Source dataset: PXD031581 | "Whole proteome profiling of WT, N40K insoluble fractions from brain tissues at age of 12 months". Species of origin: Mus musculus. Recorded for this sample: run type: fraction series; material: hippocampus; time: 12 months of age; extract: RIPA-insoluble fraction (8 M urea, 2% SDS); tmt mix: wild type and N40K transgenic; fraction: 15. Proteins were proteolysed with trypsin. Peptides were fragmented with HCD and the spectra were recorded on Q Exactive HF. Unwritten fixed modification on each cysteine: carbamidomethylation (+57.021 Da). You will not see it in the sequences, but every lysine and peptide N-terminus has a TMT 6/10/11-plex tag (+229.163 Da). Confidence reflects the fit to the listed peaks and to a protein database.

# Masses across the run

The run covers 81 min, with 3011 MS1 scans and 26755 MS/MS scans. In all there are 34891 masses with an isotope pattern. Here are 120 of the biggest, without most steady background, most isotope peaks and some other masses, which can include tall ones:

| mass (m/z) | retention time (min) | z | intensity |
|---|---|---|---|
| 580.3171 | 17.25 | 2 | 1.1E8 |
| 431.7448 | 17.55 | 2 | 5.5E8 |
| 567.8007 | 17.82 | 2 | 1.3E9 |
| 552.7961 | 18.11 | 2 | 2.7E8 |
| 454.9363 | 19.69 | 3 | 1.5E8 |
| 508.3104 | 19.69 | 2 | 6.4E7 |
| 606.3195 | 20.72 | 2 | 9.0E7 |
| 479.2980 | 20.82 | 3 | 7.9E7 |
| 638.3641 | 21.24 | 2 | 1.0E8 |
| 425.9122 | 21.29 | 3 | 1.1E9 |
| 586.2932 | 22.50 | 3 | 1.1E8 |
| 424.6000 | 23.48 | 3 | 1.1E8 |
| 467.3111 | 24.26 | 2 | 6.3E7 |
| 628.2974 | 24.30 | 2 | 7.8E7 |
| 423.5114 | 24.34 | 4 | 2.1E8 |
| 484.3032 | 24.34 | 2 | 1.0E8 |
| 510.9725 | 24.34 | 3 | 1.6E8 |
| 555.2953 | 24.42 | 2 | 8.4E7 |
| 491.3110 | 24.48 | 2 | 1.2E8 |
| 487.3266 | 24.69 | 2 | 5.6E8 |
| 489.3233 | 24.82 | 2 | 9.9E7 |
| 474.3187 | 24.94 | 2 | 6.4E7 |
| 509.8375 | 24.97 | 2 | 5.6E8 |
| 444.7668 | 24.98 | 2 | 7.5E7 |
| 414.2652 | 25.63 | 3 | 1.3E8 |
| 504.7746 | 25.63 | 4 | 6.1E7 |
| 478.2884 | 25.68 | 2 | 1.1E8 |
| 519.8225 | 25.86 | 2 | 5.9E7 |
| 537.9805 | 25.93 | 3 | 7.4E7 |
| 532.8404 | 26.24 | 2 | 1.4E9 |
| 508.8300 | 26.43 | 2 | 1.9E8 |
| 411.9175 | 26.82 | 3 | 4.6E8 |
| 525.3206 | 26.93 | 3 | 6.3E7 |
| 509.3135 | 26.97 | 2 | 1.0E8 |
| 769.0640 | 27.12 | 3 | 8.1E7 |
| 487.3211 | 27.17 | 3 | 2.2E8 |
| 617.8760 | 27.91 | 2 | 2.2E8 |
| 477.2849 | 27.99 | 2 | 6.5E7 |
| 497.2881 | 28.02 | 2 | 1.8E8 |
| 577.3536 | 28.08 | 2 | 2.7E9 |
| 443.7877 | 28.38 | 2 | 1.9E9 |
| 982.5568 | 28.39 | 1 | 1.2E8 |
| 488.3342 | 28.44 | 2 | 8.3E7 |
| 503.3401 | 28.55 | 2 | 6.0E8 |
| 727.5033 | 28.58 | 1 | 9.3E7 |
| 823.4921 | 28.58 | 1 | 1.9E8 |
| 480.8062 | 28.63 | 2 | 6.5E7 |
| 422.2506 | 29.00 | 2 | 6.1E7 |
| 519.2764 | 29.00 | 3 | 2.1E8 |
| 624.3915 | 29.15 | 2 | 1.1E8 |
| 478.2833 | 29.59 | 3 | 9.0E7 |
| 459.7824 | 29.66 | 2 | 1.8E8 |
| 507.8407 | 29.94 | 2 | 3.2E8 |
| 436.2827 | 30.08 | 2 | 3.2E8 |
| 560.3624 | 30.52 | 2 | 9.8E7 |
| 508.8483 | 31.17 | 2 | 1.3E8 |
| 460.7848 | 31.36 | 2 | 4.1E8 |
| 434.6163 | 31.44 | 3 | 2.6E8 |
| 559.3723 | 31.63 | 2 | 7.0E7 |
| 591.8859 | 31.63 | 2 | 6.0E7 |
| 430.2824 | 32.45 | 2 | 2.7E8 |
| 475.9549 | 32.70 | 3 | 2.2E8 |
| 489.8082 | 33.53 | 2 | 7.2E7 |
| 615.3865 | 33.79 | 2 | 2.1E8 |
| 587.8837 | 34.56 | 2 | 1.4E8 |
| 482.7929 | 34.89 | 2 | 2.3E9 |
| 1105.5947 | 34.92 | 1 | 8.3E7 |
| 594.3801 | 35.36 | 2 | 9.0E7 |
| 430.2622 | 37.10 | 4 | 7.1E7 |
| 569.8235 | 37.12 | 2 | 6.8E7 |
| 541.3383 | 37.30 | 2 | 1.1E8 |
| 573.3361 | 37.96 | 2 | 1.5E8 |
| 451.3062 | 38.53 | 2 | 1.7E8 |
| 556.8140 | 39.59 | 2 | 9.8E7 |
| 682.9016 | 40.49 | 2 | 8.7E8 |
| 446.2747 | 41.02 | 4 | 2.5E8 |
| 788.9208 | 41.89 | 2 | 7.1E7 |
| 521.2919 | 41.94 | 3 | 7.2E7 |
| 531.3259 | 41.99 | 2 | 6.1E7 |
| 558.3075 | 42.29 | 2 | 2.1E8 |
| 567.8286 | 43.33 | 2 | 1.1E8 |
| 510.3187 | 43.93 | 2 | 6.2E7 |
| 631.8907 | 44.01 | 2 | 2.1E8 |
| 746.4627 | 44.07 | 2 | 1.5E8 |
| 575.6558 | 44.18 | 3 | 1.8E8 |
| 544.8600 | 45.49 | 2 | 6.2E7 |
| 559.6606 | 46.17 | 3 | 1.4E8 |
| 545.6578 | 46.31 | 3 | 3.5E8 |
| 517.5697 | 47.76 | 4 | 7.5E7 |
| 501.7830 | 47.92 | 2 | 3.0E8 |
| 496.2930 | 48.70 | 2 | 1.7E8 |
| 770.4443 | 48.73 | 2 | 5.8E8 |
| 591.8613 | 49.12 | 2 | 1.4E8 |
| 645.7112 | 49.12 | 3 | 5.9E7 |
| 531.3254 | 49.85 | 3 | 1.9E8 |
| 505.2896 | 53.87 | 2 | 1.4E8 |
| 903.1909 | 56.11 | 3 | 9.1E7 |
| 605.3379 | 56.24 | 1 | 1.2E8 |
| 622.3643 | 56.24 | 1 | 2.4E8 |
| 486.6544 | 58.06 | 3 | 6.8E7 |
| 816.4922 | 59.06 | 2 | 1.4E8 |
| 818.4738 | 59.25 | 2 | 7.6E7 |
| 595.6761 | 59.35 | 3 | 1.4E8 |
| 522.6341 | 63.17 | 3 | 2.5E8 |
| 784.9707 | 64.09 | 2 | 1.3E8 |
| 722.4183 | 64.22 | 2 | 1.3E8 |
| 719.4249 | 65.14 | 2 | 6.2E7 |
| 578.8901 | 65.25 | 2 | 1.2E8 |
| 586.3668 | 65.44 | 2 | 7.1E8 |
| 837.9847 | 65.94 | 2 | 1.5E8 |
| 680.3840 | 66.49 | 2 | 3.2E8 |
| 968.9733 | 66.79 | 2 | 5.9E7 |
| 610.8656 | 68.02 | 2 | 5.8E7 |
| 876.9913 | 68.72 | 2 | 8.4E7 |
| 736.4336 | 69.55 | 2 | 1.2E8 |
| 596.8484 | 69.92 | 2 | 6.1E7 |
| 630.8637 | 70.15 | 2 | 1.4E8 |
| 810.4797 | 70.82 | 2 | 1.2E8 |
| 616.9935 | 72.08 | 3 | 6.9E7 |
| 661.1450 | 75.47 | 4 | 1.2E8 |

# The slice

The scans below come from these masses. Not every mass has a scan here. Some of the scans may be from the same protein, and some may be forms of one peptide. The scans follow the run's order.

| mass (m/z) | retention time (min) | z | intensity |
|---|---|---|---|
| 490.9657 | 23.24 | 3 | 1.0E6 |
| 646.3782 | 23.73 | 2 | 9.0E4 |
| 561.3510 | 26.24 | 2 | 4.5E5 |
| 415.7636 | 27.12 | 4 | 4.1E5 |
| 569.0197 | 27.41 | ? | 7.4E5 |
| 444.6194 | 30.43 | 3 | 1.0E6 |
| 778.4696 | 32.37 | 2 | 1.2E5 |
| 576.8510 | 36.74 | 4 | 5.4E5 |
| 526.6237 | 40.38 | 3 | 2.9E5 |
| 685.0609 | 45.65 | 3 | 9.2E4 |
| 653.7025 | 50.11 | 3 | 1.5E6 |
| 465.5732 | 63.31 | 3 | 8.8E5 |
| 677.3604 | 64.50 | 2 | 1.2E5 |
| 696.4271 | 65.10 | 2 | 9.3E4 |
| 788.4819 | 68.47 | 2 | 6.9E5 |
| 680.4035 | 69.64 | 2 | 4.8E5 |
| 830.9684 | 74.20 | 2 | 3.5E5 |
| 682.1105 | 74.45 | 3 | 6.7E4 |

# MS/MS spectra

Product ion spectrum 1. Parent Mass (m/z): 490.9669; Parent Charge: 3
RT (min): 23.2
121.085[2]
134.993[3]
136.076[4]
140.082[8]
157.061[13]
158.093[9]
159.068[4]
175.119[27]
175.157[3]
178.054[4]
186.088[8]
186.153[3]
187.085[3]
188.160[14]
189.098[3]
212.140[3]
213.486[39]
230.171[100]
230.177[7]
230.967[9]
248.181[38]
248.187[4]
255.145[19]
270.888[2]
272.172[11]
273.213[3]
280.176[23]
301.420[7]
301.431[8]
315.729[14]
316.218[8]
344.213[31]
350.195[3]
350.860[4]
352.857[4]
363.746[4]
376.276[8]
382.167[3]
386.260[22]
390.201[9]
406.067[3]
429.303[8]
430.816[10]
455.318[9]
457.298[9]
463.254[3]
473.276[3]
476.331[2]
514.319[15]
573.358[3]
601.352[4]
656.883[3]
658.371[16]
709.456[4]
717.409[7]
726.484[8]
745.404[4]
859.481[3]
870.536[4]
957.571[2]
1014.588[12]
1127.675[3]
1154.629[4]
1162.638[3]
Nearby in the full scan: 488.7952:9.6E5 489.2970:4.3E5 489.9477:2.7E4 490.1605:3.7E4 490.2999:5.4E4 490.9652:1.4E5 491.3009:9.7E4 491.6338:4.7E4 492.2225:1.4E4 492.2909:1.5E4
Suggested sequence: NLGSGSPKPR
Reliability: very high
Protein: Dihydropyrimidinase-related protein 2 (Dpysl2, A0AAQ4VMY7)
Fragment matches: 230.171 is intact tag, 344.213 is b1, 175.119 is y1, 255.145 is y2-NH3, 658.371 is b5, 514.319 is b3, 1014.588 is y8, 272.172 is y2, 158.093 is y1-NH3, 457.298 is b2, 429.303 is a2, 726.484 is y4, 316.218 is a1, 717.409 is a6, 709.456 is y4-NH3, 601.352 is b4, 870.536 is y6, 363.746 is y4++, 745.404 is b6, 573.358 is a4, 1127.675 is y9, 957.571 is y7

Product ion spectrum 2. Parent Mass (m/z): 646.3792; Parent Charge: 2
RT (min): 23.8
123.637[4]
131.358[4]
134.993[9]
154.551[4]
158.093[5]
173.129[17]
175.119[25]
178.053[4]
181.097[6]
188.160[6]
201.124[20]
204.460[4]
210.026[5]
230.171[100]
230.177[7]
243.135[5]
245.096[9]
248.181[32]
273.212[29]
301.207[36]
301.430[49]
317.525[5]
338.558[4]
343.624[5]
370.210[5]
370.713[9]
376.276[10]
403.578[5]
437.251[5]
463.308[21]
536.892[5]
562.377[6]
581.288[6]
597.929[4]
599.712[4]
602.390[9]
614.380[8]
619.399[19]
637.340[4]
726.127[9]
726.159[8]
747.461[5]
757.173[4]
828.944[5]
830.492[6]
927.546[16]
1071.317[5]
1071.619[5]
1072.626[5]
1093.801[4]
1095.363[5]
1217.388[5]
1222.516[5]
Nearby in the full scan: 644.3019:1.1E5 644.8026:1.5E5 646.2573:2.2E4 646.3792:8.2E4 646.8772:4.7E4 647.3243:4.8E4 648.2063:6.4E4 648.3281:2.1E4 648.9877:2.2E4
Suggested sequence: APM(+15.99)QGVSK
Reliability: very high
Protein: Cilia- and flagella-associated protein 418 (Cfap418, Q3UJP5)
Fragment matches: 230.171 is intact tag, 301.207 is b1, 273.212 is a1, 463.308 is y2, 619.399 is y4, 927.546 is y7-CH4SO, 376.276 is y1, 614.380 is precursor-CH4SO++, 830.492 is y6-CH4SO, 562.377 is y3, 747.461 is y5

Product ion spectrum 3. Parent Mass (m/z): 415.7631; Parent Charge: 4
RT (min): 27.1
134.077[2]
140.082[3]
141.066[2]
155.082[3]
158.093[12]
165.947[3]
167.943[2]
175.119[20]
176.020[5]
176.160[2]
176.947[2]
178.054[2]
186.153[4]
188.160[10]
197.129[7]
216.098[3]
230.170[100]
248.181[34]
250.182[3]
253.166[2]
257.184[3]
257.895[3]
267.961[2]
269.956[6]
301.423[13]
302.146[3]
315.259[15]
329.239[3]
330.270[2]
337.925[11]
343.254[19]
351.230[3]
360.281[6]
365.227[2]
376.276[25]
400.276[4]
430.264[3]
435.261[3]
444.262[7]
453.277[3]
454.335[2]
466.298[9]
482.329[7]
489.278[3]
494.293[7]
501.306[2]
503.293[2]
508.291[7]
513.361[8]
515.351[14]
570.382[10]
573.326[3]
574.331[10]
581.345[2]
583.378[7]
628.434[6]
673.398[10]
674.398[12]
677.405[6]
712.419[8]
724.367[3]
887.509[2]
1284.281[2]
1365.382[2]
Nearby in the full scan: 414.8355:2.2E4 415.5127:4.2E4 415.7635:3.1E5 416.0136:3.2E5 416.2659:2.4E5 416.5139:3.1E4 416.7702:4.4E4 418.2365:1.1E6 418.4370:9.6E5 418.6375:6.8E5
Suggested sequence: IRTEASQIRK
Reliability: very high
Protein: Rho GTPase-activating protein 5 (Arhgap5, P97393)
Fragment matches: 230.170 is intact tag, 376.276 is y1, 343.254 is b1, 315.259 is a1, 515.351 is y2-NH3, 466.298 is y6++, 712.419 is b4-NH3, 444.262 is b6++, 482.329 is b2-NH3, 583.378 is b3-NH3, 508.291 is b7++, 628.434 is y3-NH3, 250.182 is b2++, 887.509 is b6, 581.345 is y8++, 365.227 is b4++

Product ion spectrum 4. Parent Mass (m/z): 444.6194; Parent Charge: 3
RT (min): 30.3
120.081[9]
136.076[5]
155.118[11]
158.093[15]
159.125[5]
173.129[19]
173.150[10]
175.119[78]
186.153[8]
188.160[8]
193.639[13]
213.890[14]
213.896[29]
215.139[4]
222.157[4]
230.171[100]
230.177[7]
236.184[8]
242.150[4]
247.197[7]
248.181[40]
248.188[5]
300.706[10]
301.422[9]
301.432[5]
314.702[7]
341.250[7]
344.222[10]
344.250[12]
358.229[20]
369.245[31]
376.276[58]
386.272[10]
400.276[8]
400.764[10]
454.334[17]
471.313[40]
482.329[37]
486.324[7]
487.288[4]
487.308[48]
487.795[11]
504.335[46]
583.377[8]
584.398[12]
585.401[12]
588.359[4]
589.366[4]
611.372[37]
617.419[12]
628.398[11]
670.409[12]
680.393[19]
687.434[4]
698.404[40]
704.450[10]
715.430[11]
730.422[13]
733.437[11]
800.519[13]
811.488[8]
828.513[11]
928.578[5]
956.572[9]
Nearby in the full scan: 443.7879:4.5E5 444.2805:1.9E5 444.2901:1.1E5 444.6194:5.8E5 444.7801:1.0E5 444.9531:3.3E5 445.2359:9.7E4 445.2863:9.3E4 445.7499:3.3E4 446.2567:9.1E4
Suggested sequence: RIESLQK
Reliability: moderate
Lower-ranked matches: RLESIQK [very low]
I/L variants: identical fragment masses.
Protein: Junction-mediating and -regulatory protein (Jmy, Q9QXM1) (or a close relative)
Fragment matches for the leading candidate: 230.171 is intact tag, 376.276 is y1, 487.308 is y2-NH3, 504.335 is y2, 698.404 is b4-NH3, 611.372 is b3-NH3, 482.329 is b2-NH3, 193.639 is b1++, 800.519 is a5, 617.419 is y3, 828.513 is b5, 628.398 is b3, 715.430 is b4, 386.272 is b1, 704.450 is y4, 956.572 is b6, 811.488 is b5-NH3, 486.324 is y2-H2O, 314.702 is b3++, 928.578 is a6, 687.434 is a4

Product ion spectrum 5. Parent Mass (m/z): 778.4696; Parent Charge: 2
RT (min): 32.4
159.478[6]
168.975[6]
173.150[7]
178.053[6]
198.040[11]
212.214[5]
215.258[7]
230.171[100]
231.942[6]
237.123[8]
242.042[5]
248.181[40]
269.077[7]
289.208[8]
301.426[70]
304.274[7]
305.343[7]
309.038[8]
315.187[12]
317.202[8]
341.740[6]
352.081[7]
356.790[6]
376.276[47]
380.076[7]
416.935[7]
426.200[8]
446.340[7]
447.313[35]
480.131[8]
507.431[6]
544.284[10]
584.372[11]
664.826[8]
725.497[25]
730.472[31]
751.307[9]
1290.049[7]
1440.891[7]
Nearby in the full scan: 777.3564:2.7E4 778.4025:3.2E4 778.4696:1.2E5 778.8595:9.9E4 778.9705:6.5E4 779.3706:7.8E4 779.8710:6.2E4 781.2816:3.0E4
Suggested sequence: no peptide assigned

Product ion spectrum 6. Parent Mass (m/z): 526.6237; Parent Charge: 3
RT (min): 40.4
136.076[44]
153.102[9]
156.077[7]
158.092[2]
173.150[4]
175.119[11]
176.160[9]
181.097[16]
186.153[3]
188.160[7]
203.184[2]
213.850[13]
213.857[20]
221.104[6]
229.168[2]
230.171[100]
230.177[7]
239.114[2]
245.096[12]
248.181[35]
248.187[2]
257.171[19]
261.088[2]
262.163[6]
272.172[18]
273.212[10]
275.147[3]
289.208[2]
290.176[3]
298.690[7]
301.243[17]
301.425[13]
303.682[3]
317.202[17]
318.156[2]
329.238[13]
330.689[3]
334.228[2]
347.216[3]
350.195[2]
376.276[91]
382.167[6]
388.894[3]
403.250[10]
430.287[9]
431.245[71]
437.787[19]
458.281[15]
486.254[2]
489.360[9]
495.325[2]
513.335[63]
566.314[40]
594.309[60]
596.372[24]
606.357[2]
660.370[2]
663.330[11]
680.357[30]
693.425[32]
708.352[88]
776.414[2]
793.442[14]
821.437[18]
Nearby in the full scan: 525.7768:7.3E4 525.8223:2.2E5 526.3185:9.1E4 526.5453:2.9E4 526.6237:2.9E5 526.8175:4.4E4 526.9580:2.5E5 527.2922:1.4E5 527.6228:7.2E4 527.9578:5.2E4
Suggested sequence: SNYNLPM(+15.99)HK
Reliability: very high
Protein: Large ribosomal subunit protein uL4 (Rpl4, Q9D8E6)
Fragment matches: 230.171 is intact tag, 376.276 is y1, 708.352 is b4, 431.245 is b2, 513.335 is y2, 594.309 is b3, 136.076 is Y immonium, 566.314 is a3, 693.425 is y4-CH4SO, 680.357 is a4, 596.372 is y3-CH4SO, 257.171 is y2++, 821.437 is b5, 317.202 is b1, 793.442 is a5, 245.096 is int. PM(+15.99), 403.250 is a2, 298.690 is y3-CH4SO++, 330.689 is y3++, 660.370 is y3, 289.208 is a1, 495.325 is y2-H2O

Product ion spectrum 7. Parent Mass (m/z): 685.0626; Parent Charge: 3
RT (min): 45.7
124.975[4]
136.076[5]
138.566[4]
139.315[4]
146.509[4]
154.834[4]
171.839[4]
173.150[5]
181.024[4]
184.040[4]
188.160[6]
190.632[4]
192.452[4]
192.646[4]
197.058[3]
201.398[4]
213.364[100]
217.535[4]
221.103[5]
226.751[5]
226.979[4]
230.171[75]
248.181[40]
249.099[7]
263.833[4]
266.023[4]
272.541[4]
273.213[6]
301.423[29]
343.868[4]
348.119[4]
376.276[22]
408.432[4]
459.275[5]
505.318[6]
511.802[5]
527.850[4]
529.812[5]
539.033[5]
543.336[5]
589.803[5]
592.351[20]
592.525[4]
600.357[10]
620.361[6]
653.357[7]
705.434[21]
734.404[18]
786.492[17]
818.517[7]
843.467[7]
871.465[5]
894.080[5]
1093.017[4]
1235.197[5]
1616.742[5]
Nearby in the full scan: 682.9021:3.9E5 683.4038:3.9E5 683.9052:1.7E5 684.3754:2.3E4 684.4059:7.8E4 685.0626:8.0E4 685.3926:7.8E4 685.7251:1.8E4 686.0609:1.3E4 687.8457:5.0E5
Suggested sequence: VYQNHVQHLISEK
Reliability: very high
Protein: Rho GTPase-activating protein 5 (Arhgap5, P97393)
Fragment matches: 230.171 is intact tag, 376.276 is y1, 705.434 is y4, 592.351 is y3, 734.404 is b4, 843.467 is a5, 818.517 is y5, 505.318 is y2, 620.361 is b3, 871.465 is b5, 136.076 is Y immonium

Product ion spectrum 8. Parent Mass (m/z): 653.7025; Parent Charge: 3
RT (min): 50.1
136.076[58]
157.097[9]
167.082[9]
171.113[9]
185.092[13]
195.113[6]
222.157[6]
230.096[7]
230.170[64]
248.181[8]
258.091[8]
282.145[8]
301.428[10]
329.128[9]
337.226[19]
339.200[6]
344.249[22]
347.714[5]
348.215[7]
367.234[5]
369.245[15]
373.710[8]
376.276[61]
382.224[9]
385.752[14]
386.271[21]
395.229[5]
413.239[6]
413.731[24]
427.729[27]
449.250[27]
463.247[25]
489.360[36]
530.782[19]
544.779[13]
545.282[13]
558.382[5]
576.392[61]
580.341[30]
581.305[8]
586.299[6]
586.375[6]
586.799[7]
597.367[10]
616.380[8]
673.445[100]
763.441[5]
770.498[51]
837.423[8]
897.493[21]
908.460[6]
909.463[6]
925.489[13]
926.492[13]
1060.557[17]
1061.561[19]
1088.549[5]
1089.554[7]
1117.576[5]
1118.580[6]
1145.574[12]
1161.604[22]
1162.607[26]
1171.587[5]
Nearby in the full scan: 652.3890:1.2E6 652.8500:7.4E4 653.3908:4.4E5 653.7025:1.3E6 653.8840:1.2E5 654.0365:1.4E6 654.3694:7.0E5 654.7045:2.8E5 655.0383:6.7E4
Suggested sequence: RPNPCAYTPPSLK
Reliability: very high
Protein: Protein phosphatase 1 regulatory subunit 1B (Ppp1r1b, Q60829)
Fragment matches: 673.445 is y4, 230.170 is intact tag, 376.276 is y1, 576.392 is y3, 136.076 is Y immonium, 770.498 is y5, 489.360 is y2, 580.341 is b3-NH3, 427.729 is b5++, 463.247 is b6++, 897.493 is a6, 386.271 is b1, 337.226 is y4++, 1061.561 is a7 M+1, 1060.557 is a7, 385.752 is y5++, 545.282 is b7++ M+1, 926.492 is b6 M+1, 185.092 is int. PS, 544.779 is b7++, 925.489 is b6, 597.367 is b3, 157.097 is int. PS-CO, 167.082 is int. PS-H2O, 329.128 is int. PCA, 837.423 is b5-NH3, 282.145 is int. PPS, 258.091 is int. PC, 230.096 is int. PC-CO, 586.799 is b8-H2O++ M+1, 586.299 is b8-H2O++, 195.113 is int. PP, 909.463 is b6-NH3 M+1, 908.460 is b6-NH3, 339.200 is b4-NH3++, 347.714 is b4++, 1171.587 is b8-H2O, 558.382 is y3-H2O, 395.229 is int. PPSL, 1088.549 is b7

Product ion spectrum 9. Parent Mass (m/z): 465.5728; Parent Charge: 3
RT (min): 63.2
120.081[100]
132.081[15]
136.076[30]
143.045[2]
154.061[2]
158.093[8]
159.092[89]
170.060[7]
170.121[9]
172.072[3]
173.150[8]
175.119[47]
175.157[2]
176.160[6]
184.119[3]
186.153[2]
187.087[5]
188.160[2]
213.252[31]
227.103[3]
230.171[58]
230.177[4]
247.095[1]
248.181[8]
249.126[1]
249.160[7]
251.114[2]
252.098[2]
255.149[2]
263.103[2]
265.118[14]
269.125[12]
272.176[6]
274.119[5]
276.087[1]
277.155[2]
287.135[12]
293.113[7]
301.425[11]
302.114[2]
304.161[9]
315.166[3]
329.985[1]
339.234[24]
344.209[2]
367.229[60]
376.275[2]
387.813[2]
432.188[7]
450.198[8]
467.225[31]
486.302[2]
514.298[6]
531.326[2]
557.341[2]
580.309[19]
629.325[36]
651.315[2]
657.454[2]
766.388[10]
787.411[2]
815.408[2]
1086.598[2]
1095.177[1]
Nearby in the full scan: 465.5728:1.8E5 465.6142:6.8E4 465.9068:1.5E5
Suggested sequence: HFDWLYER
Reliability: very high
Protein: Sorting nexin-9 (Snx9, Q91VH2)
Fragment matches: 120.081 is F immonium, 159.092 is W immonium, 367.229 is b1, 230.171 is intact tag, 175.119 is y1, 629.325 is b3, 467.225 is y3, 136.076 is Y immonium, 339.234 is a1, 580.309 is y4, 265.118 is int. YE-CO, 287.135 is y2-NH3, 766.388 is y5, 304.161 is y2, 158.093 is y1-NH3, 450.198 is y3-NH3, 249.160 is int. LY-CO, 293.113 is int. YE, 514.298 is b2, 274.119 is int. DW-CO, 184.119 is b1++, 315.166 is b3++, 277.155 is int. LY, 787.411 is a4, 815.408 is b4, 263.103 is int. FD, 486.302 is a2, 302.114 is int. DW

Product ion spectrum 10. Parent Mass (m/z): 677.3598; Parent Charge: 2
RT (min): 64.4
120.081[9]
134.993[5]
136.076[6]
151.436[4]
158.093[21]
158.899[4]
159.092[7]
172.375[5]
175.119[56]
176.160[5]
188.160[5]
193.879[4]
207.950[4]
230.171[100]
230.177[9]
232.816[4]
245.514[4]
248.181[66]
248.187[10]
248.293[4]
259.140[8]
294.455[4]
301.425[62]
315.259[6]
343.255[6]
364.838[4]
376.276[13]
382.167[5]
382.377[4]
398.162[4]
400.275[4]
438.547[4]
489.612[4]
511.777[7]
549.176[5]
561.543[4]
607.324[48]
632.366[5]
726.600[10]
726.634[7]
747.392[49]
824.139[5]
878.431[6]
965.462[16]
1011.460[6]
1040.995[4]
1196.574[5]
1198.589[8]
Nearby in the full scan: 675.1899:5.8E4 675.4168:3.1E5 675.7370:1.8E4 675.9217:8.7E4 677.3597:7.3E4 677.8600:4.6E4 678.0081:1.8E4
Suggested sequence: LGTMDMSITR
Reliability: very high
Protein: Anaphase-promoting complex subunit 1 (Anapc1, P53995)
Fragment matches: 230.171 is intact tag, 175.119 is y1, 747.392 is b5, 607.324 is y5, 158.093 is y1-NH3, 965.462 is b7, 259.140 is y2-NH3, 343.255 is b1, 1011.460 is y9, 878.431 is b6, 315.259 is a1, 632.366 is b4, 400.275 is b2

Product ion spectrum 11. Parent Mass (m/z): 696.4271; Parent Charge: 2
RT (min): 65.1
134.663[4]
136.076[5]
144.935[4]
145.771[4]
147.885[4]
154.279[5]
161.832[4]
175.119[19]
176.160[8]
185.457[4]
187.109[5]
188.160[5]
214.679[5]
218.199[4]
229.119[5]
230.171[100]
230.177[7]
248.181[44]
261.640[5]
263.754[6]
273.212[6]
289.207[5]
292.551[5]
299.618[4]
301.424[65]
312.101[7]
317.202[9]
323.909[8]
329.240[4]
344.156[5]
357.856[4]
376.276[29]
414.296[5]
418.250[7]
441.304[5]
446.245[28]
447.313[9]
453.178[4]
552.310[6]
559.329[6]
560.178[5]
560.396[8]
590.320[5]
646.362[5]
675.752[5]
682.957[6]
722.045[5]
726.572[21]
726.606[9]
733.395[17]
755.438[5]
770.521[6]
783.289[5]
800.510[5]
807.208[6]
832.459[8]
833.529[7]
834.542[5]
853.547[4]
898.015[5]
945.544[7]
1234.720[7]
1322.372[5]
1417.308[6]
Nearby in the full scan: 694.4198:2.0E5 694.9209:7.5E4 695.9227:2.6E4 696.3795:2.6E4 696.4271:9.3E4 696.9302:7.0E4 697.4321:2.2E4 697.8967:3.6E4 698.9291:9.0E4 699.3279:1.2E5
Suggested sequence: SEISSVLAK
Reliability: high
Protein: ATP-dependent DNA helicase DDX31 (Ddx31, Q6NZQ2)
Fragment matches: 230.171 is intact tag, 376.276 is y1, 446.245 is b2, 733.395 is b5, 447.313 is y2, 317.202 is b1, 560.396 is y3, 832.459 is b6, 833.529 is y6, 418.250 is a2, 945.544 is b7, 559.329 is b3, 646.362 is b4, 289.207 is a1

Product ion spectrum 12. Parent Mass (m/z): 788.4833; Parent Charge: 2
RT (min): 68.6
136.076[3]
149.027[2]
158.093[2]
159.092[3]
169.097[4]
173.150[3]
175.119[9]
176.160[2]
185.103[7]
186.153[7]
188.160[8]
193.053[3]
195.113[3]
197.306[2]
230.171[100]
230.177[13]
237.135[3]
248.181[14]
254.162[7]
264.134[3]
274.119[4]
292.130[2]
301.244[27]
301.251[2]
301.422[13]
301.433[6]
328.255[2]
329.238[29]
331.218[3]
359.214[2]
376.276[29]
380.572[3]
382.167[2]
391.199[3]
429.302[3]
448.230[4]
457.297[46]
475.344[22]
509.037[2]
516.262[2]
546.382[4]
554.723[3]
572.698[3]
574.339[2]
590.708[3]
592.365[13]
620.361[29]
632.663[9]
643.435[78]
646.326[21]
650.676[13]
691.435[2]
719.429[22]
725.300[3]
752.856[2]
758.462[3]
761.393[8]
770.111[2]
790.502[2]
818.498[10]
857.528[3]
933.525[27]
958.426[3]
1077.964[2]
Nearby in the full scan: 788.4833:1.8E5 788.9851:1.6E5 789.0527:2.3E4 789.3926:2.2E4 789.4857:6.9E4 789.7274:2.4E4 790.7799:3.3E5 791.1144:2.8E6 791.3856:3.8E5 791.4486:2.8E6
Suggested sequence: VQYVVDPAVK
Reliability: very high
Protein: Anaphase-promoting complex subunit 1 (Anapc1, P53995)
Fragment matches: 230.171 is intact tag, 643.435 is y4, 457.297 is b2, 376.276 is y1, 620.361 is b3, 329.238 is b1, 301.244 is a1, 933.525 is b6, 719.429 is b4, 475.344 is y2, 592.365 is a3, 818.498 is b5, 546.382 is y3, 169.097 is int. PA, 857.528 is y6, 136.076 is Y immonium, 264.134 is int. QY-CO, 429.302 is a2, 391.199 is int. QYV, 758.462 is y5, 790.502 is a5, 691.435 is a4, 292.130 is int. QY

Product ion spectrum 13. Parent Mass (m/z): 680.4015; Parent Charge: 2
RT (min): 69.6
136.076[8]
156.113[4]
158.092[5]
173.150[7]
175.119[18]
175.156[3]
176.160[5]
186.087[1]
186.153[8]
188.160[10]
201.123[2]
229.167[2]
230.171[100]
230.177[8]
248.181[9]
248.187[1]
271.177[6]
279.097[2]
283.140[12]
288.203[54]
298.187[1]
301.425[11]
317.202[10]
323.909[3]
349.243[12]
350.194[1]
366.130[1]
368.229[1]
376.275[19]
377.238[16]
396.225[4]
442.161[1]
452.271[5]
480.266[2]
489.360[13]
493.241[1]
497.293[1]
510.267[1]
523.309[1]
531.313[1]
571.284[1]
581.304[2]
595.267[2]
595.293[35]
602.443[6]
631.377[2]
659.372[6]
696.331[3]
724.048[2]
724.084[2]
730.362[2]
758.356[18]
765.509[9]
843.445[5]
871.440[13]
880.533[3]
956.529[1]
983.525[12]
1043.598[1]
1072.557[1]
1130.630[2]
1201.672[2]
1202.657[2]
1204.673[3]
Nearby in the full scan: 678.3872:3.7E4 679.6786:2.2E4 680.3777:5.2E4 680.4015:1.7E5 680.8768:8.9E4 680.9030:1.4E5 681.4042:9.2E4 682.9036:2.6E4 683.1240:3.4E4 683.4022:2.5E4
Suggested sequence: SYDYLLK
Reliability: very high
Protein: Ras-related protein Rab-40C (Rab40c, Q8VHQ4)
Fragment matches: 230.171 is intact tag, 595.293 is b3, 376.275 is y1, 758.356 is b4, 871.440 is b5, 489.360 is y2, 317.202 is b1, 765.509 is y4, 136.076 is Y immonium, 602.443 is y3, 843.445 is a5, 452.271 is a2, 880.533 is y5, 730.362 is a4, 480.266 is b2, 442.161 is int. YDY, 1043.598 is y6

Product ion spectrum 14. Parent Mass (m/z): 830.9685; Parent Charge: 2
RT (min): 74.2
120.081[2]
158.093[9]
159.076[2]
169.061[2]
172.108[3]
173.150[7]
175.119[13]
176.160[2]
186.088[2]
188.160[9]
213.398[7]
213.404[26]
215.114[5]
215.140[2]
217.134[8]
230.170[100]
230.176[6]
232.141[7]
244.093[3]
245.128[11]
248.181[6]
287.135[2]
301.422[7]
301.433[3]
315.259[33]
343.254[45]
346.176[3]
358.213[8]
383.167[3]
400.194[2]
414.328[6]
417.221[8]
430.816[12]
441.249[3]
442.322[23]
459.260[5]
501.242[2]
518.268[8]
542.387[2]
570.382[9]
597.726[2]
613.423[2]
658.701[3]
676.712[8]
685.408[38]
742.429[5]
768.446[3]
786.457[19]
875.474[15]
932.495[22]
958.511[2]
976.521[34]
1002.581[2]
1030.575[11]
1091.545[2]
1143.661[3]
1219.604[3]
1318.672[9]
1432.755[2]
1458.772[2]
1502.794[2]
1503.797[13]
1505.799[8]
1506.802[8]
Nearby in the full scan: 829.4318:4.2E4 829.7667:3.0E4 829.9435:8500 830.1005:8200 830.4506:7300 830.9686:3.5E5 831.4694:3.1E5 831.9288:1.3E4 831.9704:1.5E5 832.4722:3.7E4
Suggested sequence: LVQDTPFLTGQGR
Reliability: very high
Protein: Caspase recruitment domain-containing protein 19 (Card19, Q9D1I2)
Fragment matches: 230.170 is intact tag, 343.254 is b1, 685.408 is b4, 976.521 is y9, 315.259 is a1, 442.322 is b2, 786.457 is b5, 875.474 is y8, 175.119 is y1, 245.128 is int. PF, 1030.575 is b7, 158.093 is y1-NH3, 1318.672 is y12, 570.382 is b3, 217.134 is int. PF-CO, 518.268 is y5, 358.213 is int. PFL, 417.221 is y4, 232.141 is y2, 414.328 is a2, 459.260 is int. TPFL, 215.114 is y2-NH3, 768.446 is b5-H2O, 1219.604 is y11, 1143.661 is b8, 244.093 is int. QD, 346.176 is int. TPF, 1002.581 is a7, 186.088 is int. GQ, 287.135 is int. TGQ, 501.242 is y5-NH3, 1091.545 is y10, 120.081 is F immonium, 215.140 is int. LT, 400.194 is y4-NH3, 542.387 is a3, 958.511 is y9-H2O, 159.076 is int. TG

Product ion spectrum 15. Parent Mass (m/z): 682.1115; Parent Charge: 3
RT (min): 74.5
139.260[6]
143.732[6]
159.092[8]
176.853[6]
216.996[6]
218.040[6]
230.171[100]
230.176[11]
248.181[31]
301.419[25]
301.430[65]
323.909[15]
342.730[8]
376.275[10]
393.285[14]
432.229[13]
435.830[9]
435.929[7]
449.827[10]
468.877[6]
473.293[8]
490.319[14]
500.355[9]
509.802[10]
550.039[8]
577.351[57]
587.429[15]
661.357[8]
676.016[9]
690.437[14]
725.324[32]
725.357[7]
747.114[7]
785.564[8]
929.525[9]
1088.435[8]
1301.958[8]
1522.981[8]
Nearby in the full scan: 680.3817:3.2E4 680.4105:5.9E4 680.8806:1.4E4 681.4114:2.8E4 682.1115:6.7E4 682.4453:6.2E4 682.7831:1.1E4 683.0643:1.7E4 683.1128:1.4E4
Suggested sequence: KVVITVQQLSNK
Reliability: very high
Protein: Rab GTPase-activating protein 1-like (Rabgap1l, A6H6A9)
Fragment matches: 230.171 is intact tag, 577.351 is y3, 587.429 is b1, 690.437 is y4, 490.319 is y2, 393.285 is b3++, 376.275 is y1, 449.827 is b4++, 929.525 is y6-NH3, 500.355 is b5++, 473.293 is y2-NH3, 785.564 is b3

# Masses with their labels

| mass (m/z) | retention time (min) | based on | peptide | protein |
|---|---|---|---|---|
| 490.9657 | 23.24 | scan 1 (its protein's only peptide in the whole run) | NLGSGSPKPR | Dpysl2 (rests on one peptide) |
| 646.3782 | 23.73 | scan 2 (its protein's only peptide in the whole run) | APM(+15.99)QGVSK | Cfap418 (rests on one peptide) |
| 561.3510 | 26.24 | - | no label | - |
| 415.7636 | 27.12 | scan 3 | IRTEASQIRK | Arhgap5 |
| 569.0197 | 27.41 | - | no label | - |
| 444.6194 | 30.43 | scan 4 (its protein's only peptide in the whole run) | RIESLQK (I or L uncertain) | Jmy (or a close relative) (rests on one peptide) |
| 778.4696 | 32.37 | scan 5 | no label | - |
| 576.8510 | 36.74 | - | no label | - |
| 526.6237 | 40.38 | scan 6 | SNYNLPM(+15.99)HK | Rpl4 |
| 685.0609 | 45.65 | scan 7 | VYQNHVQHLISEK | Arhgap5 |
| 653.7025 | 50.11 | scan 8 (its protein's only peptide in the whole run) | RPNPCAYTPPSLK | Ppp1r1b (rests on one peptide) |
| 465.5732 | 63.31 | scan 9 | HFDWLYER | Snx9 |
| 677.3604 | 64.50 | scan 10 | LGTMDMSITR | Anapc1 |
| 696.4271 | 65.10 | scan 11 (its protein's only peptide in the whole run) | SEISSVLAK | Ddx31 (rests on one peptide) |
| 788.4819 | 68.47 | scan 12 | VQYVVDPAVK | Anapc1 |
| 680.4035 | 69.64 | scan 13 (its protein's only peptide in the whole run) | SYDYLLK | Rab40c (rests on one peptide) |
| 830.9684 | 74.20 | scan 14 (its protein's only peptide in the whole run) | LVQDTPFLTGQGR | Card19 (rests on one peptide) |
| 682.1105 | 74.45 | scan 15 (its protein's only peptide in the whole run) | KVVITVQQLSNK | Rabgap1l (rests on one peptide) |

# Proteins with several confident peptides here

- Scans 3 and 7: 2 peptides of Rho GTPase-activating protein 5 (Arhgap5, P97393). These scans cover residues 413-425 and 678-687 of its 1503 residues.
- Scans 10 and 12: 2 peptides of Anaphase-promoting complex subunit 1 (Anapc1, P53995). These scans cover residues 236-245 and 1217-1226 of its 1944 residues.